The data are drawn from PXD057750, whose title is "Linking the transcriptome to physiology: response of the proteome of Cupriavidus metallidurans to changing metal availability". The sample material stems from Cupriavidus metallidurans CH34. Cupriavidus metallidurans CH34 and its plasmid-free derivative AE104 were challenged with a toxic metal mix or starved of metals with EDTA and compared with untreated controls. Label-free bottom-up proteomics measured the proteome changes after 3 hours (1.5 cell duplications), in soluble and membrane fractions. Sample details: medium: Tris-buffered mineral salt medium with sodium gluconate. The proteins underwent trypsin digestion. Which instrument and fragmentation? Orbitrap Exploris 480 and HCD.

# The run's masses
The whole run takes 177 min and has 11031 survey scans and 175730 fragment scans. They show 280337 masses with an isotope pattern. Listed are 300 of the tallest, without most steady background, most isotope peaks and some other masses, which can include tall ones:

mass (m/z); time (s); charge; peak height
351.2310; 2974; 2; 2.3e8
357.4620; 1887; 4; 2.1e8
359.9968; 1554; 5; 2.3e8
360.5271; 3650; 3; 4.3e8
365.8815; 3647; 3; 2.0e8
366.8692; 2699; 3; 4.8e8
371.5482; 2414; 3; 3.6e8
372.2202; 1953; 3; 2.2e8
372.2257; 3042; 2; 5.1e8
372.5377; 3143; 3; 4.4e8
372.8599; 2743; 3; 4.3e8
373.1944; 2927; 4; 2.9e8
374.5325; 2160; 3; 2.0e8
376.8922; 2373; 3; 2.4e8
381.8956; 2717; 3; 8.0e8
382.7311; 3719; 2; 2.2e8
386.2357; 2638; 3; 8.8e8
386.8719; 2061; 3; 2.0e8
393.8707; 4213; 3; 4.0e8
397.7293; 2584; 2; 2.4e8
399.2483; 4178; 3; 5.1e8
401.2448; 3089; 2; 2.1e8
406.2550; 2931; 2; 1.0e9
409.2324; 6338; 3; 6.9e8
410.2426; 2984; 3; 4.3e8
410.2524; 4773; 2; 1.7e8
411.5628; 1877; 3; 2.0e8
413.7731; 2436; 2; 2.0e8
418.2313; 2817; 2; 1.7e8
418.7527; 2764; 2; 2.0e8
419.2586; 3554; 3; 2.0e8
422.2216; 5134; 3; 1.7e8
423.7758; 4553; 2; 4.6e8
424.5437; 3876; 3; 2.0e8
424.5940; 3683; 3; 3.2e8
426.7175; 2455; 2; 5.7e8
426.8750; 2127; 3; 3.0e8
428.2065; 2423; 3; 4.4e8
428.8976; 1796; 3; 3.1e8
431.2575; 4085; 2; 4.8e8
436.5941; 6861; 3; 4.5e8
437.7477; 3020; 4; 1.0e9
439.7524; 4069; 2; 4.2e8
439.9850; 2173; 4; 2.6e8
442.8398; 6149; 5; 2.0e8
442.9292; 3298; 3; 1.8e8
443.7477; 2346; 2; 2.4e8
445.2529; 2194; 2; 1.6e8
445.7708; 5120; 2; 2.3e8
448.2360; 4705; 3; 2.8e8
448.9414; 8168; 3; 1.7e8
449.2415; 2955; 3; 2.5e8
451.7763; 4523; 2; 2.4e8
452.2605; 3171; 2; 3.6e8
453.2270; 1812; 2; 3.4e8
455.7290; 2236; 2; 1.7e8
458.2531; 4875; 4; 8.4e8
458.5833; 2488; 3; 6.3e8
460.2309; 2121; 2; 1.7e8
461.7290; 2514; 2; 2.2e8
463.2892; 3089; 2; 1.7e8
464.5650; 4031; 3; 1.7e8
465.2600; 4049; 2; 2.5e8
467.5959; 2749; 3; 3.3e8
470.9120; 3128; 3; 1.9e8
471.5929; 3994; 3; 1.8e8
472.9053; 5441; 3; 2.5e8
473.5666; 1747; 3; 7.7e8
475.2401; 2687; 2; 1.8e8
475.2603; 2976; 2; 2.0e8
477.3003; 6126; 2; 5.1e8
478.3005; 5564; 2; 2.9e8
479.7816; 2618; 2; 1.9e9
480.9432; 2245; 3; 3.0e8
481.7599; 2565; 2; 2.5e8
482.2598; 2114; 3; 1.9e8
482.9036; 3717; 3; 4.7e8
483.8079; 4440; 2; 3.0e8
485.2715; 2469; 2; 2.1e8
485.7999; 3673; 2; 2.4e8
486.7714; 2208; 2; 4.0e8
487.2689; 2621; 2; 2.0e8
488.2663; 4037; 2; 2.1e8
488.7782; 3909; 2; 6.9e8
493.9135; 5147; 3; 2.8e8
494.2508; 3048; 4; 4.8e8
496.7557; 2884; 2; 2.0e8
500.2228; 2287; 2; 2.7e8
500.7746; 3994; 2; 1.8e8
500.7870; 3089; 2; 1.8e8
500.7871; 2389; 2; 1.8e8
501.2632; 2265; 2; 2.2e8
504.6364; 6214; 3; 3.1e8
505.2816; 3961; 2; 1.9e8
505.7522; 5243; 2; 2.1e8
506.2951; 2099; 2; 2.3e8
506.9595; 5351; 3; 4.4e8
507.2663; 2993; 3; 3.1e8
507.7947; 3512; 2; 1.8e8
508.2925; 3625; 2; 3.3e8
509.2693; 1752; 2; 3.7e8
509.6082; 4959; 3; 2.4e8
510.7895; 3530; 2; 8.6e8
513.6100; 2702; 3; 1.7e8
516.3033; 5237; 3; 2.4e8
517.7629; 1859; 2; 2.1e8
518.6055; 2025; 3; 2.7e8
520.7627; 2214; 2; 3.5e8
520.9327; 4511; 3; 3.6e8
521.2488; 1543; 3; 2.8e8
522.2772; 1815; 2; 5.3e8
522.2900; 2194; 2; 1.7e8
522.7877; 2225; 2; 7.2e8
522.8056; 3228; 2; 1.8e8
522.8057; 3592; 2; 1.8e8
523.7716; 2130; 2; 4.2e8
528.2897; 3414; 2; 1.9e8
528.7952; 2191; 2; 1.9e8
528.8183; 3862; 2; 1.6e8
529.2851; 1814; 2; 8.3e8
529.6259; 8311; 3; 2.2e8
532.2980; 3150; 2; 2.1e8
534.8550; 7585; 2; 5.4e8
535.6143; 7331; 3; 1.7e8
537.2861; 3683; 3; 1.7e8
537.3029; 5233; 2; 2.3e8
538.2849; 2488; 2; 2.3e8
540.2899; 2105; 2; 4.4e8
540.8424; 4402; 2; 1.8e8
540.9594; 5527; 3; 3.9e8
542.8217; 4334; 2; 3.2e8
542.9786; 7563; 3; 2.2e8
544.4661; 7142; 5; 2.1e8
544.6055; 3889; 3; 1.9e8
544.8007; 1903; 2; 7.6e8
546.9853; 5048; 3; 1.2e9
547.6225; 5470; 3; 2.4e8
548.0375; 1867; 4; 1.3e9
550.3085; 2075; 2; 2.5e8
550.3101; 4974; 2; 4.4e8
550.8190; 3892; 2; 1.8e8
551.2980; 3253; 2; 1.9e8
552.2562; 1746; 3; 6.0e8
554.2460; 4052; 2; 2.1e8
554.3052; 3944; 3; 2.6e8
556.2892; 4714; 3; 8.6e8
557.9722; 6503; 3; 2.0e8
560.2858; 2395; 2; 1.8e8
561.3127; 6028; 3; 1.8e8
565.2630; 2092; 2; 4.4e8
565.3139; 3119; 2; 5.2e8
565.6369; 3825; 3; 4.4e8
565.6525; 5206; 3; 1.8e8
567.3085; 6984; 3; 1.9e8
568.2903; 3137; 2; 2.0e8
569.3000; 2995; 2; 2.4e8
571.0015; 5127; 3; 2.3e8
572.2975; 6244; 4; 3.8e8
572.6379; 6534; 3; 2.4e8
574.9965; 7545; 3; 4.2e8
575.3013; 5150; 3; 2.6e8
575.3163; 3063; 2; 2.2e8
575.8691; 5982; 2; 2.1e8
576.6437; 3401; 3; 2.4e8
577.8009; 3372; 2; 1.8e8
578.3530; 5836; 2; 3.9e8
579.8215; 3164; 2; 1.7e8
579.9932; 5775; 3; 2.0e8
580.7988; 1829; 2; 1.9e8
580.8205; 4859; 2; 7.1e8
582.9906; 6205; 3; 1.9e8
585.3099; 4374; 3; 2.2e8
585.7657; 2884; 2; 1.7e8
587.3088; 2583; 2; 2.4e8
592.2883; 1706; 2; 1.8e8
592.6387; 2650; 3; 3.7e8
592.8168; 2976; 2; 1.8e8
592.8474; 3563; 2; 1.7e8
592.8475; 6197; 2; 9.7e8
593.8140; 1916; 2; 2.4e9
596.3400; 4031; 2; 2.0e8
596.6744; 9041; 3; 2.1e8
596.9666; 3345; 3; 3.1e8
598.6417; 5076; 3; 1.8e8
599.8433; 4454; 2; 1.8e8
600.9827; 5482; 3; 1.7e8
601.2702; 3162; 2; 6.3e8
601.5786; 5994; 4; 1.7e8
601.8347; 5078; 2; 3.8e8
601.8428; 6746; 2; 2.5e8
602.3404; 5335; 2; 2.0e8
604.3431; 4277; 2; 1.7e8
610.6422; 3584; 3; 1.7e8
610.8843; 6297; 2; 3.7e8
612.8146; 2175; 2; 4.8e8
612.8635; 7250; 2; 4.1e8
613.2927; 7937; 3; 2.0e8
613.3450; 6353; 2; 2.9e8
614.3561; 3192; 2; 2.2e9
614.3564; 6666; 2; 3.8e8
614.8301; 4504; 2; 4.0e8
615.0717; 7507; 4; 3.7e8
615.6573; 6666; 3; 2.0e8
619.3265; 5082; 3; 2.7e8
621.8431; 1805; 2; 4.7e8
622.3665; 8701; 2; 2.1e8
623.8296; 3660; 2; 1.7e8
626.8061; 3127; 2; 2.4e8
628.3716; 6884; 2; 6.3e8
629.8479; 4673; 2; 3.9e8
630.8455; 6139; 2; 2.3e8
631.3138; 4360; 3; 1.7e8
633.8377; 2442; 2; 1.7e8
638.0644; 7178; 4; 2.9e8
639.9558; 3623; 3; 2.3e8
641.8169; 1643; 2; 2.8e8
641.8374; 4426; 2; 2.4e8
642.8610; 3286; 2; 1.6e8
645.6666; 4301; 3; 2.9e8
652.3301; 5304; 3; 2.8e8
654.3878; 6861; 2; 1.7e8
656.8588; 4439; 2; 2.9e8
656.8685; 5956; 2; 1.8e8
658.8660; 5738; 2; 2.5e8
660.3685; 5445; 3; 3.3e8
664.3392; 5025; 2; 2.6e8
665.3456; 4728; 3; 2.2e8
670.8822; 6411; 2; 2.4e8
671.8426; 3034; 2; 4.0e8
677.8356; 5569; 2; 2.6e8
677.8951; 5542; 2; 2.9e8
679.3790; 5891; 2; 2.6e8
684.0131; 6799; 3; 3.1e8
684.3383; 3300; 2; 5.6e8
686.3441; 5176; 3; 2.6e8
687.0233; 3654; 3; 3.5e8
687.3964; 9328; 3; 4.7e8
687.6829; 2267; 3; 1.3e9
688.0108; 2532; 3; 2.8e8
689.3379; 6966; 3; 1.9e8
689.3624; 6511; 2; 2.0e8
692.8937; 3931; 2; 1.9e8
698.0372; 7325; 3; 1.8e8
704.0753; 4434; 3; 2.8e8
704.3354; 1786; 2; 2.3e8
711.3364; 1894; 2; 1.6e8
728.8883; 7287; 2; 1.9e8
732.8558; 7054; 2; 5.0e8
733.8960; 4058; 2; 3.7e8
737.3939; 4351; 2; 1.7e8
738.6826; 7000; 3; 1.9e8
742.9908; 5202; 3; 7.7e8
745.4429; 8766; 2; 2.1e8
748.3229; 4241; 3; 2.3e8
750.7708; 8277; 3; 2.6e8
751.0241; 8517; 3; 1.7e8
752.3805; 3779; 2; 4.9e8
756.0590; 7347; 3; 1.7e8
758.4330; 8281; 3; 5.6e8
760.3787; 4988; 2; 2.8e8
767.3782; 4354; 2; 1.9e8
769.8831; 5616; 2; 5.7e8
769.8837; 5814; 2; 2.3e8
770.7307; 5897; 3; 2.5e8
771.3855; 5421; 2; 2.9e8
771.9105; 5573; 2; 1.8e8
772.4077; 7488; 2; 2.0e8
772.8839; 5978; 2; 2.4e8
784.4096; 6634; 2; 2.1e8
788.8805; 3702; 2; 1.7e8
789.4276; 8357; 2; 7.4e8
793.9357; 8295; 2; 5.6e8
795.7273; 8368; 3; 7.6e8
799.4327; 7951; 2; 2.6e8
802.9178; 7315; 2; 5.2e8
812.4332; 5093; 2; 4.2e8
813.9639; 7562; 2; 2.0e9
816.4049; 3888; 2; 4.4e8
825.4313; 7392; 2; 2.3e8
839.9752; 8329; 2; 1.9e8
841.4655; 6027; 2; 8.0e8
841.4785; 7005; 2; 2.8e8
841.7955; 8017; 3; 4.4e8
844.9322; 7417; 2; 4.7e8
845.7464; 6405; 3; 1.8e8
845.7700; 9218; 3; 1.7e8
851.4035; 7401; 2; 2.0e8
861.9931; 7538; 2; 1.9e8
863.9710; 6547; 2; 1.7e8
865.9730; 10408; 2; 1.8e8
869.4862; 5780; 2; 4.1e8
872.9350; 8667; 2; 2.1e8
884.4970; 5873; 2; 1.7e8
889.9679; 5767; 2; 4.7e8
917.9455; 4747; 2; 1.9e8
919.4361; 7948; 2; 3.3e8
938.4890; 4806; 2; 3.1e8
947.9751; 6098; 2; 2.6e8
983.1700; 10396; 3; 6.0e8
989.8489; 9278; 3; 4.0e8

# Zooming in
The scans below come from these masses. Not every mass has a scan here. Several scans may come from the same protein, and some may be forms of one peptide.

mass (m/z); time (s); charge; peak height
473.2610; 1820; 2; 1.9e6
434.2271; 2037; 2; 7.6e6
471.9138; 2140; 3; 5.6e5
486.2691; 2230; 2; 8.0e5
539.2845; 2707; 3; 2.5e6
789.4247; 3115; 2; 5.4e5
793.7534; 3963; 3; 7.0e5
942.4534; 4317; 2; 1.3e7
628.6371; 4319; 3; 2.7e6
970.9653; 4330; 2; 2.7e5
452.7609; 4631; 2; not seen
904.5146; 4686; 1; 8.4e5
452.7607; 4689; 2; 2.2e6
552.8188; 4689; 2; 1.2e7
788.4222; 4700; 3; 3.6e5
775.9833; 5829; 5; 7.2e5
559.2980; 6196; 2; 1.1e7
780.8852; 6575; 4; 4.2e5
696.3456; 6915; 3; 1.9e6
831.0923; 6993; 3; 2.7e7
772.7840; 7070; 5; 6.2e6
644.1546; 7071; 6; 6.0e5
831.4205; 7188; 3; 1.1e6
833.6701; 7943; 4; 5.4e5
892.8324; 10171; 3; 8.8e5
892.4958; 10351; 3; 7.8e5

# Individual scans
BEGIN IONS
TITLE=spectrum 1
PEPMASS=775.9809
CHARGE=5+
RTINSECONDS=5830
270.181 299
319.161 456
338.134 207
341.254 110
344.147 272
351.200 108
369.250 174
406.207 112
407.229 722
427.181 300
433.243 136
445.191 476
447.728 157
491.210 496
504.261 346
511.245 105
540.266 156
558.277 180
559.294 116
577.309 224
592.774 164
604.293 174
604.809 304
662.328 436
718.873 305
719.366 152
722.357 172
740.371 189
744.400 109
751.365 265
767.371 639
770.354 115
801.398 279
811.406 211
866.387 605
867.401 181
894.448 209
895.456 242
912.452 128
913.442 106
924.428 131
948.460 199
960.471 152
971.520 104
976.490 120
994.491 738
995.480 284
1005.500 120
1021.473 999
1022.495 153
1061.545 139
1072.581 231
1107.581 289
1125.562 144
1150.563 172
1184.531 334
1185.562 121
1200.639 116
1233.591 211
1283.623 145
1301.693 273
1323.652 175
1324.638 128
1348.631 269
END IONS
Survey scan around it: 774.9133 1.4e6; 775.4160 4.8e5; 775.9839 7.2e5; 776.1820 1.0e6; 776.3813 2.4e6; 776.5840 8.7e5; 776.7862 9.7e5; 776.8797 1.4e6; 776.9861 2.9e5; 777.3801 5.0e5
What it could be: {"AHPGLTYATAGTGTSMHLAGAM[Oxidation]FSQVTQTNLTHVPYK": 0.75, "AHPGLTYATAGTGTSM[Oxidation]HLAGAMFSQVTQTNLTHVPYK": 0.15}
Same sequence; the site is what is uncertain.
From: Extra-cytoplasmic Solute Receptor (bug, Q1LQA1)
Fragments explained for the leading candidate: 406.207 (b8(2+)); 407.229 (y3); 447.728 (b9-18(2+)); 559.294 (b6-18); 577.309 (b6); 722.357 (b7-18); 740.371 (b7); 744.400 (y6); 811.406 (b8); 894.448 (b9-18); 912.452 (b9); 948.460 (b20(2+)); 971.520 (y8); 1022.495 (y29(3+)); 1072.581 (y9); 1200.639 (y10); 1301.693 (y11)

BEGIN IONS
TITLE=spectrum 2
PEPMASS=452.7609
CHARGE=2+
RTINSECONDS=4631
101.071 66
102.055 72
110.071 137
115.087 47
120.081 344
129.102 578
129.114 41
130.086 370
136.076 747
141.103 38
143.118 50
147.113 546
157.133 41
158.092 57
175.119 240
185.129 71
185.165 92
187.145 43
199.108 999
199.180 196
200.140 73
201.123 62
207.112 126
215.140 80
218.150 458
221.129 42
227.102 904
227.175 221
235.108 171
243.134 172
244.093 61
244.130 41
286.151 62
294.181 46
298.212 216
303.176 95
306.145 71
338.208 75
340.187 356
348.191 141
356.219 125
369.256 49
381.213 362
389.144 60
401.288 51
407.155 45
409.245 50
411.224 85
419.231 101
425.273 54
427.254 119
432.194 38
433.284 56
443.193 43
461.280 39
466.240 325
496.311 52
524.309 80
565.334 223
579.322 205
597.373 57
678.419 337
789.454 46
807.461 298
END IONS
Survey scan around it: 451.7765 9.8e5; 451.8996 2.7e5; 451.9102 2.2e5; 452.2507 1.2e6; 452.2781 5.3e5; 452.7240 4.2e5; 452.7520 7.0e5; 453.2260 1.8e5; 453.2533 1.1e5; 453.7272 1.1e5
What it could be: {"PELIAYAK": 0.99}
From: Extra-cytoplasmic Solute Receptor (bug, Q1LQA1)
Peaks accounted for: 102.055 (imm. E); 129.102 (y1-18); 130.086 (y1-17); 136.076 (imm. Y); 147.113 (y1); 157.133 (int(IA-28)); 185.129 (int(IA)); 199.108 (a2); 199.180 (int(LI-28)); 200.140 (y2-18); 201.123 (y2-17); 207.112 (int(AY-28)); 215.140 (int(EL-28)); 218.150 (y2); 227.102 (b2); 227.175 (int(LI)); 235.108 (int(AY)); 243.134 (int(EL)); 298.212 (int(LIA)); 306.145 (int(AYA)); 338.208 (int(ELI-18)); 340.187 (b3); 348.191 (int(IAY)); 356.219 (int(ELI)); 381.213 (y3); 419.231 (int(IAYA)); 427.254 (int(ELIA)); 496.311 (a5); 524.309 (b5); 565.334 (y5); 678.419 (y6); 789.454 (y7-18); 807.461 (y7)

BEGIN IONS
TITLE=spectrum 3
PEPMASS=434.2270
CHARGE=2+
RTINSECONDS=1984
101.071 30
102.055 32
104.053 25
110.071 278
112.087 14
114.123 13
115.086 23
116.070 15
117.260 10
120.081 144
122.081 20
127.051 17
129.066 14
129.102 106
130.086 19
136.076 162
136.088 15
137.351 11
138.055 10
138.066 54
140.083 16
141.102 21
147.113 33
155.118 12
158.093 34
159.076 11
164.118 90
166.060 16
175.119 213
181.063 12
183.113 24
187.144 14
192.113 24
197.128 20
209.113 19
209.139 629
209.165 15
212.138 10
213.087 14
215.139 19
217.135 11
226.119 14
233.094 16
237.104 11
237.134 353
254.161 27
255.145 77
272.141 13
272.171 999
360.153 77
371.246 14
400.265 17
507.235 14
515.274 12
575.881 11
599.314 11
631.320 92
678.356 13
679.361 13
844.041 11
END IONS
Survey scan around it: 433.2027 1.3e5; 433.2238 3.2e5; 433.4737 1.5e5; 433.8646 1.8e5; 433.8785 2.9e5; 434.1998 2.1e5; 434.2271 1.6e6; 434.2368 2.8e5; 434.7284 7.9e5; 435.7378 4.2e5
What it could be: {"HVPFDPR": 0.65}
From: Extra-cytoplasmic Solute Receptor (bug, Q1LQA1), if the peptide is right
Peaks accounted for: 110.071 (imm. H); 112.087 (imm. R-17); 120.081 (imm. F); 158.093 (y1-17); 175.119 (y1); 197.128 (int(VP)); 209.139 (a2); 213.087 (int(DP)); 237.134 (b2); 254.161 (y2-18); 255.145 (y2-17); 272.171 (y2); 360.153 (int(PFD)); 631.320 (y5)

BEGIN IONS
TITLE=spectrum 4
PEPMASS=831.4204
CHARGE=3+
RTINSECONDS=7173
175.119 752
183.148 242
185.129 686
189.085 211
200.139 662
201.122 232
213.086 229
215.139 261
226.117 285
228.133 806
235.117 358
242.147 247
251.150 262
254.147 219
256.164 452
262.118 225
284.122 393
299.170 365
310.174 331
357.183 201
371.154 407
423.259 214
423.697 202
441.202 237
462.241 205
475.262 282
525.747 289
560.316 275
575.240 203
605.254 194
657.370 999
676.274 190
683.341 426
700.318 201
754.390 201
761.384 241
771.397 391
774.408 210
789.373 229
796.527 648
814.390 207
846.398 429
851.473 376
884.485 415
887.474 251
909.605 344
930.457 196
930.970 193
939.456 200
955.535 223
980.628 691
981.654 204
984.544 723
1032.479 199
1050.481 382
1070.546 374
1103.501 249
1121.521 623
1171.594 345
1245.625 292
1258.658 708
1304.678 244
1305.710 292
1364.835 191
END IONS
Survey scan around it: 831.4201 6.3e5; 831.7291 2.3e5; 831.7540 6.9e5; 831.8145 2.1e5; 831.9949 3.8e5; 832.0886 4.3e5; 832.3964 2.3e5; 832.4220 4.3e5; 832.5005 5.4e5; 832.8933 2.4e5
What it could be: {"APADGYTIGFGAISTN[Deamidated]ALNPHIYK": 0.95}
From: Extra-cytoplasmic Solute Receptor (bug, Q1LQA1)
Peaks accounted for: 242.147 (int(GAI)); 262.118 (int(GFG)); 284.122 (int(PAD)); 299.170 (int(ALN)); 310.174 (y2); 423.259 (y3); 462.241 (int(LNPH)); 560.316 (y4); 575.240 (b6); 605.254 (int(PADGYT)); 657.370 (y5); 754.390 (y6-17); 771.397 (y6); 789.373 (b8); 846.398 (b9); 884.485 (y7); 955.535 (y8); 1032.479 (b11-18); 1050.481 (b11); 1070.546 (y9); 1103.501 (b12-18); 1121.521 (b12); 1171.594 (y10); 1258.658 (y11)

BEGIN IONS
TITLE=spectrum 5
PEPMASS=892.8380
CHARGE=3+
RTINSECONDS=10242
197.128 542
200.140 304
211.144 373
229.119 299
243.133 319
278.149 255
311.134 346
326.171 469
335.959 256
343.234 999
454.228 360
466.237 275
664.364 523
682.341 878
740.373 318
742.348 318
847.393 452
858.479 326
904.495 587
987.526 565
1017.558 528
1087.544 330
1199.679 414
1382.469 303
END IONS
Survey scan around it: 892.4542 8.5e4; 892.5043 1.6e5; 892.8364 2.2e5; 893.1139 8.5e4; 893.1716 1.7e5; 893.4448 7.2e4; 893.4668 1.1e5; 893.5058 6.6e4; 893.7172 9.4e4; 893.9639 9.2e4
What it could be: {"RDFTAISLLGTSTIVLEVSESLPVK via the M+1 peak": 0.90}
From: Extra-cytoplasmic Solute Receptor (bug, Q1LQA1)
Peaks accounted for: 343.234 (y3); 858.479 (y8); 904.495 (b8); 987.526 (y9); 1017.558 (b9); 1199.679 (y11)

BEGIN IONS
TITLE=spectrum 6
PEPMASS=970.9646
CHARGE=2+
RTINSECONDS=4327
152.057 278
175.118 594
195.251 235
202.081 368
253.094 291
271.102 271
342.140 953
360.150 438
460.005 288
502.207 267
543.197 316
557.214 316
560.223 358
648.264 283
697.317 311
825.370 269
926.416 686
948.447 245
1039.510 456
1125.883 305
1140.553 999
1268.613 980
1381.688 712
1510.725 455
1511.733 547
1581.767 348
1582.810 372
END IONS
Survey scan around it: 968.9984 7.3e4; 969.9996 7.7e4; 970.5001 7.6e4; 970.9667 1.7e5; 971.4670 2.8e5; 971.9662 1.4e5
What it could be: {"[Carbamidomethyl]-GSSAAELQTLTQTEYER": 0.60}
From: Extra-cytoplasmic Solute Receptor (bug, Q1LQA1), if the peptide is right
Peaks accounted for: 175.118 (y1); 202.081 (b2); 271.102 (b3-18); 342.140 (b4-18); 360.150 (b4); 560.223 (b6); 697.317 (y5); 825.370 (y6); 926.416 (y7); 1039.510 (y8); 1140.553 (y9); 1268.613 (y10); 1381.688 (y11); 1510.725 (y12); 1511.733 (y12+i); 1581.767 (y13)

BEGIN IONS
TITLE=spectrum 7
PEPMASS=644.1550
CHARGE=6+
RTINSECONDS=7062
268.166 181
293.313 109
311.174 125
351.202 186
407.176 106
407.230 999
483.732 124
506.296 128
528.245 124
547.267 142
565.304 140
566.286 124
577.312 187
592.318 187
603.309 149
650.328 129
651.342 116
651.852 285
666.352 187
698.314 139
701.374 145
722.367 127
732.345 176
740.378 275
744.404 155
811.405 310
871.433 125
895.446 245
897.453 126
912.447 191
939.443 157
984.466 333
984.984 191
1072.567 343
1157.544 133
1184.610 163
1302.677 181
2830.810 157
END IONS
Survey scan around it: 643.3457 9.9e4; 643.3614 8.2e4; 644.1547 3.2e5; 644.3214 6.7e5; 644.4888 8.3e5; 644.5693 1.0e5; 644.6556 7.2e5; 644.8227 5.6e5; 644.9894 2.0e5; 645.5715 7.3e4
What it could be: {"AHPGLTYATAGTGTSMHLAGAMFSQVTQTNLTHVPYK": 0.90}
From: Extra-cytoplasmic Solute Receptor (bug, Q1LQA1)
Peaks accounted for: 268.166 (int(PGL)); 407.176 (int(GAMF)); 407.230 (y3); 506.296 (y4); 577.312 (b6); 592.318 (y10-17(2+)); 603.309 (int(PGLTYA)); 650.328 (b14(2+)); 651.342 (y11(2+)); 722.367 (b7-18); 740.378 (b7); 744.404 (y6); 811.405 (b8); 912.447 (b9); 939.443 (b20-18(2+)); 1072.567 (y9); 1157.544 (b24-18(2+))

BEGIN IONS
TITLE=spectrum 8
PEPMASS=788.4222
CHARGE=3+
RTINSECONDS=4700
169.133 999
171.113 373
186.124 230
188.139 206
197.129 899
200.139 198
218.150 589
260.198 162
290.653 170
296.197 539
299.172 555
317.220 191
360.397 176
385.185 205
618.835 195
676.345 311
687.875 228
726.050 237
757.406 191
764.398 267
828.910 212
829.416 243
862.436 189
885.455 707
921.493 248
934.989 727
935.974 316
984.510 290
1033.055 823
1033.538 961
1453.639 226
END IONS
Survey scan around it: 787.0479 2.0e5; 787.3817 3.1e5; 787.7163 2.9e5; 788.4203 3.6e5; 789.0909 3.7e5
What it could be: {"LGQPVVIENRPGAGGNIGMDAVAK": 0.90}
From: Extra-cytoplasmic Solute Receptor (bug, Q1LQA1)
Peaks accounted for: 171.113 (b2); 200.139 (y2-18); 218.150 (y2); 296.197 (int(PVV)); 299.172 (b3); 317.220 (y3); 764.398 (y16(2+)); 828.910 (y17(2+)); 829.416 (y17(2+)+i); 885.455 (y18(2+)); 934.989 (y19(2+)); 984.510 (y20(2+)); 1033.055 (y21(2+))

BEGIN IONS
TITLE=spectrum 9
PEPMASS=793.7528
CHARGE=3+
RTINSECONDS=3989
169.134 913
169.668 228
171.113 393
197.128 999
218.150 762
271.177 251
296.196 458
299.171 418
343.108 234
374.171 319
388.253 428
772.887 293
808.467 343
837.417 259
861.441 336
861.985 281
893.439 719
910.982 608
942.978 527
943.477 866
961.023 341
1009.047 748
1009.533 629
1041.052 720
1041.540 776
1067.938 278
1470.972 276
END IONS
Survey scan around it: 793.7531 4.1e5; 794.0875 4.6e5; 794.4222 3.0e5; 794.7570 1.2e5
Relative to scan 8, this peptide measures about 15.99 Da heavier. The peaks in common include that scan's b2, b3 and y2. Moved by the same mass, divided by the ion's charge: scan 8's y18(2+) to 893.439, y19(2+) to 942.978, y21(2+) to 1041.052.
What it could be: {"LGQPVVIENRPGAGGNIGM[Oxidation]DAVAK": 0.90}
From: Extra-cytoplasmic Solute Receptor (bug, Q1LQA1)
Peaks accounted for: 171.113 (b2); 218.150 (y2); 271.177 (a3); 296.196 (int(PVV)); 299.171 (b3); 388.253 (y4); 893.439 (y18(2+)); 910.982 (y19-64(2+)); 942.978 (y19(2+)); 943.477 (y19(2+)+i); 1009.047 (y21-64(2+)); 1041.052 (y21(2+))

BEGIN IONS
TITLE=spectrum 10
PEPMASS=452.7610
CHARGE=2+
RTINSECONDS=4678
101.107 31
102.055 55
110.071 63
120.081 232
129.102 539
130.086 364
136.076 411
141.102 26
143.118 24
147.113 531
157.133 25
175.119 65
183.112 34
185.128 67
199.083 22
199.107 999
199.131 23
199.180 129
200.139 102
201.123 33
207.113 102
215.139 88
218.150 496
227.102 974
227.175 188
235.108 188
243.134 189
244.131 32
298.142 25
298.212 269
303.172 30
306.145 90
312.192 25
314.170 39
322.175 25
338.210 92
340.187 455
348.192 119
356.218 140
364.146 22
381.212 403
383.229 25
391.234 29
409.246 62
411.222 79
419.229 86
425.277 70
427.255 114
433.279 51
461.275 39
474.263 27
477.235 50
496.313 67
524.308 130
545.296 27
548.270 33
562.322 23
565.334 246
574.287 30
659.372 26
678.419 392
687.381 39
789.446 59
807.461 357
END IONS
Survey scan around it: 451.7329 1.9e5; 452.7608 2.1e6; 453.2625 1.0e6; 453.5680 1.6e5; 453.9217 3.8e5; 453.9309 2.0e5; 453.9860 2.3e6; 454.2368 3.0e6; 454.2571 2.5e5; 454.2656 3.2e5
The same precursor as scan 2. The peaks in common include scan 2's b3, b5, y1, y2, y3, y5, y6 and y7.
What it could be: {"PELIAYAK": 0.98}
From: Extra-cytoplasmic Solute Receptor (bug, Q1LQA1)
Peaks accounted for: 101.107 (imm. K); 102.055 (imm. E); 129.102 (y1-18); 130.086 (y1-17); 136.076 (imm. Y); 147.113 (y1); 157.133 (int(IA-28)); 185.128 (int(IA)); 199.107 (a2); 199.180 (int(LI-28)); 200.139 (y2-18); 201.123 (y2-17); 207.113 (int(AY-28)); 215.139 (int(EL-28)); 218.150 (y2); 227.102 (b2); 227.175 (int(LI)); 235.108 (int(AY)); 243.134 (int(EL)); 298.212 (int(LIA)); 306.145 (int(AYA)); 312.192 (a3); 322.175 (b3-18); 338.210 (int(ELI-18)); 340.187 (b3); 348.192 (int(IAY)); 356.218 (int(ELI)); 381.212 (y3); 419.229 (int(IAYA)); 427.255 (int(ELIA)); 461.275 (int(LIAY)); 496.313 (a5); 524.308 (b5); 565.334 (y5); 678.419 (y6); 789.446 (y7-18); 807.461 (y7)

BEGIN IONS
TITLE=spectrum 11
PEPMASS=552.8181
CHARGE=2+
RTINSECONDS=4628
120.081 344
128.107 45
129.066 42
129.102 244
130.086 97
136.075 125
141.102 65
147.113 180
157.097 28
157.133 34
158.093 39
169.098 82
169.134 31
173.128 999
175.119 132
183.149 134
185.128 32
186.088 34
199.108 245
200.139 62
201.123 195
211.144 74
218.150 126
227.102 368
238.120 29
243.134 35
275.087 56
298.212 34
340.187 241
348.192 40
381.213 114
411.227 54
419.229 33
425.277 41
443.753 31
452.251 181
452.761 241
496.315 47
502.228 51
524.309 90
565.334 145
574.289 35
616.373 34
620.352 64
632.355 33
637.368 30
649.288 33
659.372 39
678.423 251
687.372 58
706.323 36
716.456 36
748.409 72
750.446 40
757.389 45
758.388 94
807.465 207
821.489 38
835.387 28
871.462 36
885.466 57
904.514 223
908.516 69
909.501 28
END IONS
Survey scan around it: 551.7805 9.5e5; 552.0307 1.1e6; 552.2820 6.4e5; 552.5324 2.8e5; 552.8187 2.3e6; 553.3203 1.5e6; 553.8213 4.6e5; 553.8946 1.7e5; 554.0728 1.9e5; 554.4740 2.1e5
Compared with scan 10, the neutral mass is about 200.11 Da heavier. The two peak together, so the shorter may have broken off the longer in the ion source. Recurring here: scan 10's y1, y2, y3, y5, y6 and y7.
What it could be: {"TVPELIAYAK": 0.99}
From: Extra-cytoplasmic Solute Receptor (bug, Q1LQA1)
Peaks accounted for: 129.102 (y1-18); 130.086 (y1-17); 136.075 (imm. Y); 147.113 (y1); 157.133 (int(IA-28)); 173.128 (a2); 185.128 (int(IA)); 199.108 (int(PE-28)); 200.139 (y2-18); 201.123 (b2); 218.150 (y2); 227.102 (int(PE)); 243.134 (int(EL)); 298.212 (int(LIA)); 340.187 (int(PEL)); 348.192 (int(IAY)); 381.213 (y3); 419.229 (int(IAYA)); 443.753 (y8-18(2+)); 452.251 (y4); 452.761 (y8(2+)); 524.309 (int(PELIA)); 565.334 (y5); 678.423 (y6); 687.372 (int(PELIAY)); 807.465 (y7); 904.514 (y8)
Likely interfering peptide: ERESFGQPLFQHQAVQFR, charge 4, m/z 551.78; its peaks: 175.119 (y1); 502.228 (b4); 620.352 (y5); 748.409 (y6); 885.466 (y7)

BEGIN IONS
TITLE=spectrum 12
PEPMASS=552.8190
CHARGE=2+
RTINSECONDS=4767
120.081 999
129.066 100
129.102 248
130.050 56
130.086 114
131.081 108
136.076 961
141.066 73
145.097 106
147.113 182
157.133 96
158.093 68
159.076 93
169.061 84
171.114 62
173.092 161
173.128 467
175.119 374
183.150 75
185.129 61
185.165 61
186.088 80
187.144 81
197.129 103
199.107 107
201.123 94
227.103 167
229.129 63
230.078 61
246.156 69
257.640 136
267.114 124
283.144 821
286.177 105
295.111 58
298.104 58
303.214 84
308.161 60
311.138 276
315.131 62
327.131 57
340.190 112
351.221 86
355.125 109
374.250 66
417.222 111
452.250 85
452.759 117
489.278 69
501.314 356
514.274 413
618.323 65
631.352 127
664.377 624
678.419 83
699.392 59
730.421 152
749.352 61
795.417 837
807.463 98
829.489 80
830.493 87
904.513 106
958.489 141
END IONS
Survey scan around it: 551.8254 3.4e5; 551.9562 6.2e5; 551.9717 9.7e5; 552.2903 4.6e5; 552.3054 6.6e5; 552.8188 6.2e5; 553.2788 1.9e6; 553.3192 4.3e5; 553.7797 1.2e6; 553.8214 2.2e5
The same precursor as scan 11, but 2 min later. Shared peaks include that scan's b2, y1, y4, y6, y7, y8 and y8(2+).
What it could be: {"TVPELIAYAK": 0.99}
From: Extra-cytoplasmic Solute Receptor (bug, Q1LQA1)
Peaks accounted for: 129.102 (y1-18); 130.086 (y1-17); 136.076 (imm. Y); 147.113 (y1); 173.128 (a2); 201.123 (b2); 452.250 (y4); 452.759 (y8(2+)); 678.419 (y6); 807.463 (y7); 904.513 (y8)

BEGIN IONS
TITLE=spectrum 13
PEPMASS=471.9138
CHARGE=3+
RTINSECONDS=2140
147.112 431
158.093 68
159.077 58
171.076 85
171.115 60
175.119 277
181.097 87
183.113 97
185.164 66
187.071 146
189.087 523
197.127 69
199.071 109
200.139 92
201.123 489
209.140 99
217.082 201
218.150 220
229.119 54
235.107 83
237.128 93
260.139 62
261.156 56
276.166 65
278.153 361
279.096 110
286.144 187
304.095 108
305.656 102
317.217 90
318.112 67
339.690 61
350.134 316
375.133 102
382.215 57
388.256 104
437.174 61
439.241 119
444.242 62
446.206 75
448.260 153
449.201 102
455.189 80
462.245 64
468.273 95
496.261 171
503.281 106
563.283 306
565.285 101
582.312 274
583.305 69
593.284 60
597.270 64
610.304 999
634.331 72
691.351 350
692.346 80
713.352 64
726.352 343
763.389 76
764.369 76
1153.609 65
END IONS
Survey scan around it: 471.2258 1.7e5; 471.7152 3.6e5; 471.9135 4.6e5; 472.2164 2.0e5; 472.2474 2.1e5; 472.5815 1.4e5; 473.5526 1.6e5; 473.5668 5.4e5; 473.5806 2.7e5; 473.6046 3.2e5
What it could be: {"RPGAGGNIGMDAVAK": 0.99}
From: Extra-cytoplasmic Solute Receptor (bug, Q1LQA1)
Peaks accounted for: 147.112 (y1); 200.139 (y2-18); 201.123 (y2-17); 218.150 (y2); 304.095 (int(GMD)); 305.656 (b7(2+)); 317.217 (y3); 318.112 (int(MDA)); 375.133 (int(GMDA)); 382.215 (b4); 388.256 (y4); 439.241 (b5); 496.261 (b6); 503.281 (y5); 582.312 (a7); 593.284 (b7-17); 610.304 (b7); 691.351 (y7); 763.389 (b9-17)

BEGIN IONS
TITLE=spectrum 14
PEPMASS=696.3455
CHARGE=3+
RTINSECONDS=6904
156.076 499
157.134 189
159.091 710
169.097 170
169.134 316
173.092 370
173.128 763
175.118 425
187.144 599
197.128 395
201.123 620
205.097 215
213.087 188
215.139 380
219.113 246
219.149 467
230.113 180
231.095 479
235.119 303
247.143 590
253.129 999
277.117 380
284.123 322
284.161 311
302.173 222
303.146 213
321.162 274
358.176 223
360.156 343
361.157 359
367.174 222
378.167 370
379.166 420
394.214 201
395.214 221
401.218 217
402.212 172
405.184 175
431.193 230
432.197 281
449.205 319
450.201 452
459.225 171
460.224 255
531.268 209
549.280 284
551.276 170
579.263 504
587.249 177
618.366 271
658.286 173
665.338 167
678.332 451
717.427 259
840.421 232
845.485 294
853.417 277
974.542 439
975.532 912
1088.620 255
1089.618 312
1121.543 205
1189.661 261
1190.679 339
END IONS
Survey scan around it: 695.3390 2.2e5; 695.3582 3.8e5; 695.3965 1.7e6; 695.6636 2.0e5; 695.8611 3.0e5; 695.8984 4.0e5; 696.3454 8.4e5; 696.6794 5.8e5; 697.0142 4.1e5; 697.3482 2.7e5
What it could be: {"APADGYTIGFGAISTNALNPH": 0.90}
From: Extra-cytoplasmic Solute Receptor (bug, Q1LQA1)
Peaks accounted for: 156.076 (y1); 169.097 (b2); 235.119 (y2-18); 253.129 (y2); 367.174 (y3); 658.286 (b7-18); 665.338 (y6); 853.417 (y8); 1121.543 (b12)

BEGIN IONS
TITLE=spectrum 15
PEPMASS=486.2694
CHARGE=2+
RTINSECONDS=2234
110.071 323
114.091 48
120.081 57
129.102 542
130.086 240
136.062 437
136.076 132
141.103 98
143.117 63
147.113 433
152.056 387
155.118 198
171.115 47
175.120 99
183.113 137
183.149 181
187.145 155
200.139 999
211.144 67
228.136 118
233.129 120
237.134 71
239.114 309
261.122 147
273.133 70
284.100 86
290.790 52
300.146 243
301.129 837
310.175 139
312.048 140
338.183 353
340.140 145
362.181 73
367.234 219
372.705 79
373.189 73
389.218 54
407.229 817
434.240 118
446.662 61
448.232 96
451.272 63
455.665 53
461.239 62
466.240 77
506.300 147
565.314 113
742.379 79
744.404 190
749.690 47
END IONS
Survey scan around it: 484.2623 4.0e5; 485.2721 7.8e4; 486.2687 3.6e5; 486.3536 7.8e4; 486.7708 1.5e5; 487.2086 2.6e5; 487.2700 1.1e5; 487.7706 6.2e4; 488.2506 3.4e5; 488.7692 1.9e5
Relative to scan 7, this peptide measures about 2888.36 Da lighter. Shared peaks include scan 7's y3, y4 and y6.
What it could be: {"NLTHVPYK": 0.90, "NITHVPYK": 0.05}
The I/L forms fit the peaks equally well.
From: Extra-cytoplasmic Solute Receptor (bug, Q1LQA1)
Fragments explained for the leading candidate: 110.071 (imm. H); 129.102 (y1-18); 130.086 (y1-17); 136.076 (imm. Y); 147.113 (y1); 200.139 (a2); 228.136 (b2); 310.175 (y2); 338.183 (int(THV)); 372.705 (y6(2+)); 389.218 (y3-18); 407.229 (y3); 448.232 (b4-18); 466.240 (b4); 506.300 (y4); 565.314 (b5); 744.404 (y6)

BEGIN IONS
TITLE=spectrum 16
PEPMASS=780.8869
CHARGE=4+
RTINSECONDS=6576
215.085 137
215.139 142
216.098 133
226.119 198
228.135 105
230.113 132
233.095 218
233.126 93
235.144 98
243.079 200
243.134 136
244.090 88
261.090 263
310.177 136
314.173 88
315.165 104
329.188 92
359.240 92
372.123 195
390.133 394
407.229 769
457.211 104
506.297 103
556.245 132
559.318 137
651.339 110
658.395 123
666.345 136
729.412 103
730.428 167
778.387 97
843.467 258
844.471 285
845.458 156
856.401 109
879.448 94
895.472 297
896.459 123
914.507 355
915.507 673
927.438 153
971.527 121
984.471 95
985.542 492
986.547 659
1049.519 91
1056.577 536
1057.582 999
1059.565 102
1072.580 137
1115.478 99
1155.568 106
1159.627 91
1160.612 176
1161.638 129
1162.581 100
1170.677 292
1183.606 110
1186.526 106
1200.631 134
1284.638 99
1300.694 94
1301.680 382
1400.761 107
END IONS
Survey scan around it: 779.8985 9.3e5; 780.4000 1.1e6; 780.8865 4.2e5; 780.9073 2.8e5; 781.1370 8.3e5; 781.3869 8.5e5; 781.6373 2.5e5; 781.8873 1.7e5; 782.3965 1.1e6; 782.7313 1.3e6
Compared with scan 7, this peptide measures about 739.37 Da lighter. Shared peaks include scan 7's y3, y4, y9 and y11(2+).
What it could be: {"ATAGTGTSMHLAGAMFSQVTQTNLTHVPYK": 0.90}
From: Extra-cytoplasmic Solute Receptor (bug, Q1LQA1)
Peaks accounted for: 226.119 (b3-18); 310.177 (y2); 407.229 (y3); 506.297 (y4); 651.339 (y11(2+)); 971.527 (y8); 1072.580 (y9); 1183.606 (y10-17); 1200.631 (y10); 1284.638 (y11-17); 1301.680 (y11); 1400.761 (y12)

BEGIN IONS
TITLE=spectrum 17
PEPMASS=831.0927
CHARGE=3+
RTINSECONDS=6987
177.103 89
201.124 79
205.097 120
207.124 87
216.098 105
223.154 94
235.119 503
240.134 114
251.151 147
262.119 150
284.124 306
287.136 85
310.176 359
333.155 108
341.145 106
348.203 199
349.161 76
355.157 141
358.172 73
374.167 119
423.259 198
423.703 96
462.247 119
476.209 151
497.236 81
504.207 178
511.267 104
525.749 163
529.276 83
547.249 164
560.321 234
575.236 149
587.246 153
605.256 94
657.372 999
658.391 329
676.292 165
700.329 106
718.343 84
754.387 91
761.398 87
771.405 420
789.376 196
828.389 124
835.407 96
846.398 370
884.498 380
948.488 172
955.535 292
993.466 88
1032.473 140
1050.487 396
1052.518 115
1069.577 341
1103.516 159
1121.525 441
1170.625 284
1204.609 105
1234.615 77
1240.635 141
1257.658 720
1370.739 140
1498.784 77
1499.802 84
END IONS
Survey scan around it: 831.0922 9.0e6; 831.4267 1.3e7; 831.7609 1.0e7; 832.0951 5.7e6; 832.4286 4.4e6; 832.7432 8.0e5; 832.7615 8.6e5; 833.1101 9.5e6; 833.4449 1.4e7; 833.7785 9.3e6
What it could be: {"PAADGYTIGFGAISTNALNPHIYK": 0.55, "APADGYTIGFGAISTNALNPHIYK": 0.20}
These differ by one swap of neighbours.
Fragments explained for the leading candidate: 177.103 (int(GF-28)); 201.124 (int(IS)); 205.097 (int(GF)); 207.124 (int(PH-28)); 216.098 (int(TN)); 223.154 (int(HI-28)); 235.119 (int(PH)); 240.134 (b3); 251.151 (int(HI)); 262.119 (int(GFG)); 287.136 (int(TNA)); 310.176 (y2); 333.155 (int(GFGA)); 348.203 (int(PHI)); 349.161 (int(NPH)); 355.157 (b4); 374.167 (int(STNA)); 423.259 (y3); 462.247 (int(LNPH)); 511.267 (int(PHIY)); 560.321 (y4); 657.372 (y5); 676.292 (b7); 754.387 (y6-17); 789.376 (b8); 828.389 (b9-18); 846.398 (b9); 884.498 (y7); 955.535 (y8); 993.466 (b10); 1032.473 (b11-18); 1050.487 (b11); 1069.577 (y9); 1103.516 (b12-18); 1121.525 (b12); 1170.625 (y10); 1234.615 (b13); 1240.635 (y11-17); 1257.658 (y11); 1370.739 (y12)

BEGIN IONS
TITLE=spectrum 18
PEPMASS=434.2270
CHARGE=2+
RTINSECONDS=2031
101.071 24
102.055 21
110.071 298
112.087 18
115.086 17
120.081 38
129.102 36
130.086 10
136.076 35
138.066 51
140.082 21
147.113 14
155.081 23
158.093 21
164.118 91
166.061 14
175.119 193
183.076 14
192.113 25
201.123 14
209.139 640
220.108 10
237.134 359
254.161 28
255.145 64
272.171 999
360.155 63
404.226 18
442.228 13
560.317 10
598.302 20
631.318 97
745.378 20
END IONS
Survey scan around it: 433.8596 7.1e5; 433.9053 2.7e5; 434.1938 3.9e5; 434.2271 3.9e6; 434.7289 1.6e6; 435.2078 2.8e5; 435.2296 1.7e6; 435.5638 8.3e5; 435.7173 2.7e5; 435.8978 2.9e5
What it could be: {"HVPFDPR": 0.95}
From: Extra-cytoplasmic Solute Receptor (bug, Q1LQA1)
Peaks accounted for: 110.071 (imm. H); 112.087 (imm. R-17); 120.081 (imm. F); 158.093 (y1-17); 175.119 (y1); 209.139 (a2); 237.134 (b2); 254.161 (y2-18); 255.145 (y2-17); 272.171 (y2); 360.155 (int(PFD)); 631.318 (y5)

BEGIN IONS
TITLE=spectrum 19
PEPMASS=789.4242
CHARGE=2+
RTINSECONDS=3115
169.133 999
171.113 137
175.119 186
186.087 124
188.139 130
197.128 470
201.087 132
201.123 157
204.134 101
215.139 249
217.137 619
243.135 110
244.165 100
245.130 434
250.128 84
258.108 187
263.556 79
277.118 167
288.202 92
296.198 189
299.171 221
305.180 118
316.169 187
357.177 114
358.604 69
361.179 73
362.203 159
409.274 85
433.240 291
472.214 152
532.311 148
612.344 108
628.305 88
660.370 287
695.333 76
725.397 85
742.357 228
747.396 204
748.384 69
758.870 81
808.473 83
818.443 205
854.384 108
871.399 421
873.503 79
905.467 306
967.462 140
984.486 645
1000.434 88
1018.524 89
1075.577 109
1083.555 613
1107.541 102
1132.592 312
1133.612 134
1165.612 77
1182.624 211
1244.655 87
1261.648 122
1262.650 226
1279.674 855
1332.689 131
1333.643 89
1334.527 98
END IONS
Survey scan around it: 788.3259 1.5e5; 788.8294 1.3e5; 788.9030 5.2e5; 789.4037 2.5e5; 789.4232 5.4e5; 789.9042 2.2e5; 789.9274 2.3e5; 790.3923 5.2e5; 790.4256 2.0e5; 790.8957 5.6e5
What it could be: {"LGQPVVIENRPGAGGN": 0.99}
From: Extra-cytoplasmic Solute Receptor (bug, Q1LQA1)
Peaks accounted for: 171.113 (b2); 186.087 (int(GAG)); 296.198 (int(PVV)); 299.171 (b3); 357.177 (int(IEN)); 472.214 (y6); 742.357 (y8); 871.399 (y9); 967.462 (y10-17); 984.486 (y10); 1083.555 (y11); 1182.624 (y12); 1262.650 (y13-17); 1279.674 (y13)

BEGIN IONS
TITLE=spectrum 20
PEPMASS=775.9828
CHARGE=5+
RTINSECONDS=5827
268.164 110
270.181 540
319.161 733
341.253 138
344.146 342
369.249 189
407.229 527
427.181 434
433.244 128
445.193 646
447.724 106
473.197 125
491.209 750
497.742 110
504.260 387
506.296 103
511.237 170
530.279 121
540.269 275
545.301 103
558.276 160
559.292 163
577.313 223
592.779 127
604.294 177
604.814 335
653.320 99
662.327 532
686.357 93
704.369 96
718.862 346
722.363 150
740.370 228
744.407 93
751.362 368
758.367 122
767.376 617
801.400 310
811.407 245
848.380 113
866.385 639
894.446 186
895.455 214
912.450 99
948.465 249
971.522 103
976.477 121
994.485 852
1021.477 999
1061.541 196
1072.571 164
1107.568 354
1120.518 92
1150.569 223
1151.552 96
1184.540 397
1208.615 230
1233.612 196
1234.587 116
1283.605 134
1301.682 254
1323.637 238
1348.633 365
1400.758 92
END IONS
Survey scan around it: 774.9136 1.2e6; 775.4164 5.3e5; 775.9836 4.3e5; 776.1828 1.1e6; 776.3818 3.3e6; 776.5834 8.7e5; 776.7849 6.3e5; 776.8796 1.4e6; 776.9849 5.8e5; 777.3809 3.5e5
Compared with scan 7, this peptide measures about 15.99 Da heavier. The peaks in common include scan 7's b6, b7, b8, b9, y3, y4, y6 and y9.
What it could be: {"AHPGLTYATAGTGTSMHLAGAM[Oxidation]FSQVTQTNLTHVPYK": 0.75, "AHPGLTYATAGTGTSM[Oxidation]HLAGAMFSQVTQTNLTHVPYK": 0.15}
Same sequence; the site is what is uncertain.
From: Extra-cytoplasmic Solute Receptor (bug, Q1LQA1)
Fragments explained for the leading candidate: 407.229 (y3); 447.724 (b9-18(2+)); 506.296 (y4); 559.292 (b6-18); 577.313 (b6); 722.363 (b7-18); 740.370 (b7); 744.407 (y6); 811.407 (b8); 894.446 (b9-18); 912.450 (b9); 948.465 (b20(2+)); 971.522 (y8); 1072.571 (y9); 1301.682 (y11); 1400.758 (y12)

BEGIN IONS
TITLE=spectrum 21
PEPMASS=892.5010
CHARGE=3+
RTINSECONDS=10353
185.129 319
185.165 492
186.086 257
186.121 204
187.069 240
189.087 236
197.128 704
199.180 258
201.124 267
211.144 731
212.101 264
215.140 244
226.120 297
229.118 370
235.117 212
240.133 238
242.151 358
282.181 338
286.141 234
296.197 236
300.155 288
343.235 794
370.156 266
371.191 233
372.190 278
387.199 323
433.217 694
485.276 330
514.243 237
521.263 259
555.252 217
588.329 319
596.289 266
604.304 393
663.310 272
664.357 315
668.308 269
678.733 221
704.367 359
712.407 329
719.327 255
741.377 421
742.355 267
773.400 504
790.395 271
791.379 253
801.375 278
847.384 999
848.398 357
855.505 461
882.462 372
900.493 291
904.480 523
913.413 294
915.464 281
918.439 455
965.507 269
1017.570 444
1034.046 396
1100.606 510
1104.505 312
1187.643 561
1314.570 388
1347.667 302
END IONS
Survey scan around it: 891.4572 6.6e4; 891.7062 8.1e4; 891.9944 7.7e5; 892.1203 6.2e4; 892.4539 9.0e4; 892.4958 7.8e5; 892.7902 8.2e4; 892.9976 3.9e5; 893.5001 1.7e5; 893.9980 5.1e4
What it could be: {"RDFTAISLLGTSTIVLEVSESLPVK": 0.90}
From: Extra-cytoplasmic Solute Receptor (bug, Q1LQA1)
Peaks accounted for: 343.235 (y3); 387.199 (b7-18(2+)); 588.329 (b11(2+)); 704.367 (b6); 773.400 (b7-18); 900.493 (b17-18(2+)); 904.480 (b8); 1017.570 (b9); 1100.606 (y10)

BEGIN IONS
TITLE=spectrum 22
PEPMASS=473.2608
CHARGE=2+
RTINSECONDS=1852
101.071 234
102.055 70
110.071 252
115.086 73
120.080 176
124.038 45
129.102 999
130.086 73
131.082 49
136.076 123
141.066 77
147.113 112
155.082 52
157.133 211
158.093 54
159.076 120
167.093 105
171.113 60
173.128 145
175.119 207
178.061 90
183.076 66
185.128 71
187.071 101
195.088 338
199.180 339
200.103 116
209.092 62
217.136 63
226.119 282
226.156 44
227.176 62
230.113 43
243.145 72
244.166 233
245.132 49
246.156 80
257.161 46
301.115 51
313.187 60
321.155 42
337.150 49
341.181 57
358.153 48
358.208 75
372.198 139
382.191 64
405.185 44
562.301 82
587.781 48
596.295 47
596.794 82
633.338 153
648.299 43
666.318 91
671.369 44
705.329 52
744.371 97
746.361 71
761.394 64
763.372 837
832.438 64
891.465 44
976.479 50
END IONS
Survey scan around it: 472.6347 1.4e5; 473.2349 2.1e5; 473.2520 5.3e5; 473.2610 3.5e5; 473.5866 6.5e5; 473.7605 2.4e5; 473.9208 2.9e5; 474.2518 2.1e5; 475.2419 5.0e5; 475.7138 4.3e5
What it could be: {"LAQAGFNPK": 0.99}
From: Extra-cytoplasmic Solute Receptor (bug, Q1LQA1)
Peaks accounted for: 101.071 (imm. Q); 120.080 (imm. F); 129.102 (y1-18); 130.086 (y1-17); 147.113 (y1); 157.133 (a2); 185.128 (b2); 226.156 (y2-18); 244.166 (y2); 313.187 (b3); 341.181 (y3-17); 358.208 (y3); 562.301 (y5); 633.338 (y6); 744.371 (y7-17); 761.394 (y7); 832.438 (y8)

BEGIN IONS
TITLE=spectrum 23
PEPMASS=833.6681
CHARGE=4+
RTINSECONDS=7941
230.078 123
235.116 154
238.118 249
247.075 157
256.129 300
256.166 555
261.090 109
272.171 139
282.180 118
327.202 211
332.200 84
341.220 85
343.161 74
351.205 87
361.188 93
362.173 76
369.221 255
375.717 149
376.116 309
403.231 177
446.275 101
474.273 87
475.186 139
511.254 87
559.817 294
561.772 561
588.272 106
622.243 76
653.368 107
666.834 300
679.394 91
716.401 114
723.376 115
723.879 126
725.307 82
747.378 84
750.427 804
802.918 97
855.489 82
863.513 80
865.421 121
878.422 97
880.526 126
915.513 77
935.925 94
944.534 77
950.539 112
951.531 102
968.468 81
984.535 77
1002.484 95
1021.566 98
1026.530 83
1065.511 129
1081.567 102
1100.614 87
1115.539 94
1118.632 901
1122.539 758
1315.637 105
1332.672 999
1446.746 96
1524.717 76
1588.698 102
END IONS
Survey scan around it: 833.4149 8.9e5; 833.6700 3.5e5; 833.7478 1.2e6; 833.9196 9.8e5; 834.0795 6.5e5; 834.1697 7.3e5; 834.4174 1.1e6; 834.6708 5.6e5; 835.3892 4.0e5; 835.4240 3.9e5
What it could be: {"GSSPAINDMLGGHIQVM[Oxidation]FDNLPASLPHIQAGK": 0.40, "GSSPAINDM[Oxidation]LGGHIQVMFDNLPASLPHIQAGK": 0.20}
Same sequence; the site is what is uncertain.
From: Extra-cytoplasmic Solute Receptor (bug, Q1LQA1), if the peptide is right
Fragments explained for the leading candidate: 238.118 (int(SPA-18)); 256.129 (int(SPA)); 282.180 (int(PAI)); 341.220 (int(IQV)); 343.161 (int(IND)); 375.717 (y7(2+)); 403.231 (y4); 511.254 (int(PAIND)); 559.817 (y11(2+)); 653.368 (y6); 725.307 (b8-17); 750.427 (y7); 863.513 (y8); 950.539 (y9); 1021.566 (y10); 1100.614 (y11-18); 1118.632 (y11)

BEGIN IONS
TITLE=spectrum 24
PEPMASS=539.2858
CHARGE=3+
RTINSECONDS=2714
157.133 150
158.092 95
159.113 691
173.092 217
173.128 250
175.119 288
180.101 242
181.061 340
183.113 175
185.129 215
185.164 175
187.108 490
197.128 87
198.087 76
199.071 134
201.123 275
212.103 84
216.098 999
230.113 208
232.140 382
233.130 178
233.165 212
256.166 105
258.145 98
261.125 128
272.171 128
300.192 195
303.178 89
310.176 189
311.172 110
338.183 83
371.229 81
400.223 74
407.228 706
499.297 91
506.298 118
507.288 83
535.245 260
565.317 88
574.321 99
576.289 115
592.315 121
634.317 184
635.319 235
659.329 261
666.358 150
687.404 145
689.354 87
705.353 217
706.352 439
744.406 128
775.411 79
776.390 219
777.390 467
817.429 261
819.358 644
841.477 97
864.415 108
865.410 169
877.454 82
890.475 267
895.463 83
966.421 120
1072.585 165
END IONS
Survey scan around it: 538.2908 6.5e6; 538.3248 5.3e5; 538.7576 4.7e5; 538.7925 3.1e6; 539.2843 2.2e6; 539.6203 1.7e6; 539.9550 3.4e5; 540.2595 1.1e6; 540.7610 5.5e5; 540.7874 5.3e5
Against scan 15, the neutral mass is about 644.31 Da heavier. Recurring here: scan 15's y2, y3, y4 and y6.
What it could be: {"SQVTQTNLTHVPYK": 0.90}
From: Extra-cytoplasmic Solute Receptor (bug, Q1LQA1)
Peaks accounted for: 198.087 (b2-18); 199.071 (b2-17); 216.098 (b2); 310.176 (y2); 407.228 (y3); 506.298 (y4); 592.315 (y10-17(2+)); 744.406 (y6); 1072.585 (y9)

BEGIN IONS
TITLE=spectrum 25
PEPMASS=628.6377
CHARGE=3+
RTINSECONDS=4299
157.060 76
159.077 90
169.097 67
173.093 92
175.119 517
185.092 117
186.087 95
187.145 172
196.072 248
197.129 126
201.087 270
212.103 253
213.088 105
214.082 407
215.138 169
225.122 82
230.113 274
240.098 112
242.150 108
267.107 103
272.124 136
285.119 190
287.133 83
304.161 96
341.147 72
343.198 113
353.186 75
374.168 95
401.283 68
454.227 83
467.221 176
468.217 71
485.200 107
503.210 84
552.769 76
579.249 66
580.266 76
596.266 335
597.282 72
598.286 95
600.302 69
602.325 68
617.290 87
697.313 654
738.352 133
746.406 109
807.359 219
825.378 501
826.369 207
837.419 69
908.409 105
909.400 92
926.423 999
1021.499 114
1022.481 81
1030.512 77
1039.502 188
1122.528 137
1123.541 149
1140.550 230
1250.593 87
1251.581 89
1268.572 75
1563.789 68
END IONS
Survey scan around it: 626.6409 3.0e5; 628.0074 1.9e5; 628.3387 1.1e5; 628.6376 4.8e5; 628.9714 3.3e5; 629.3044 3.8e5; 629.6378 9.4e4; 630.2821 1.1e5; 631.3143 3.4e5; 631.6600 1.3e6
What it could be: {"GSSAAELQTLTQTEYER": 0.99}
From: Extra-cytoplasmic Solute Receptor (bug, Q1LQA1)
Peaks accounted for: 159.077 (int(SA)); 173.093 (int(AE-28)); 175.119 (y1); 187.145 (int(TL-28)); 197.129 (int(TL-18)); 201.087 (int(AE)); 212.103 (int(QT-18)); 214.082 (b3-18); 215.138 (int(TL)); 230.113 (int(QT)); 242.150 (int(LQ)); 272.124 (int(AAE)); 285.119 (b4-18); 287.133 (y2-17); 304.161 (y2); 343.198 (int(LQT)); 374.168 (b5); 467.221 (y3); 485.200 (b6-18); 503.210 (b6); 596.266 (y4); 598.286 (b7-18); 697.313 (y5); 807.359 (y6-18); 825.378 (y6); 908.409 (y7-18); 909.400 (y7-17); 926.423 (y7); 1021.499 (y8-18); 1022.481 (y8-17); 1039.502 (y8); 1122.528 (y9-18); 1123.541 (y9-17); 1140.550 (y9); 1250.593 (y10-18); 1251.581 (y10-17)

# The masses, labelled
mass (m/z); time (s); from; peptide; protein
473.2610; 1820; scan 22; LAQAGFNPK; bug
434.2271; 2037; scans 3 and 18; HVPFDPR; bug
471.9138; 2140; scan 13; RPGAGGNIGMDAVAK; bug
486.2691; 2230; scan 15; NLTHVPYK; bug
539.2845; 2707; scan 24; SQVTQTNLTHVPYK; bug
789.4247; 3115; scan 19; LGQPVVIENRPGAGGN; bug
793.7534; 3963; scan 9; LGQPVVIENRPGAGGNIGM[Oxidation]DAVAK; bug
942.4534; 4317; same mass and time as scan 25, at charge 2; GSSAAELQTLTQTEYER; bug
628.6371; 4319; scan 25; GSSAAELQTLTQTEYER; bug
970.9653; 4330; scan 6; [Carbamidomethyl]-GSSAAELQTLTQTEYER (uncertain); bug, if the peptide is right
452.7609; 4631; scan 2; PELIAYAK; bug
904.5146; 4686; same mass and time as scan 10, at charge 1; PELIAYAK; bug
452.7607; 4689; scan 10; PELIAYAK; bug
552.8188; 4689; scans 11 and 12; TVPELIAYAK; bug
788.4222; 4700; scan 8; LGQPVVIENRPGAGGNIGMDAVAK; bug
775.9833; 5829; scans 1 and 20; AHPGLTYATAGTGTSMHLAGAM[Oxidation]FSQVTQTNLTHVPYK (site uncertain); bug
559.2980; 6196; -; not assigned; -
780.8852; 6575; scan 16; ATAGTGTSMHLAGAMFSQVTQTNLTHVPYK; bug
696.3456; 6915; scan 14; APADGYTIGFGAISTNALNPH; bug
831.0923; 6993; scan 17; PAADGYTIGFGAISTNALNPHIYK (uncertain); -
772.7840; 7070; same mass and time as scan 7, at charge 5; AHPGLTYATAGTGTSMHLAGAMFSQVTQTNLTHVPYK; bug
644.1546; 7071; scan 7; AHPGLTYATAGTGTSMHLAGAMFSQVTQTNLTHVPYK; bug
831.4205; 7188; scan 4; APADGYTIGFGAISTN[Deamidated]ALNPHIYK; bug
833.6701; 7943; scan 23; GSSPAINDMLGGHIQVM[Oxidation]FDNLPASLPHIQAGK (only a guess); bug, if the peptide is right
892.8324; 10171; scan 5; RDFTAISLLGTSTIVLEVSESLPVK via the M+1 peak; bug
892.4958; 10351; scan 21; RDFTAISLLGTSTIVLEVSESLPVK; bug

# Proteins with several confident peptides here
- Scans 1, 2, 4, 5, 7, 8, 9, 10, 11, 12, 13, 14, 15, 16, 18, 19, 20, 21, 22, 24 and 25: 15 peptides of Extra-cytoplasmic Solute Receptor (bug, Q1LQA1). These scans cover residues 65-191 and 291-316 of its 329 residues. Scans 3, 6 and 23 may belong here too.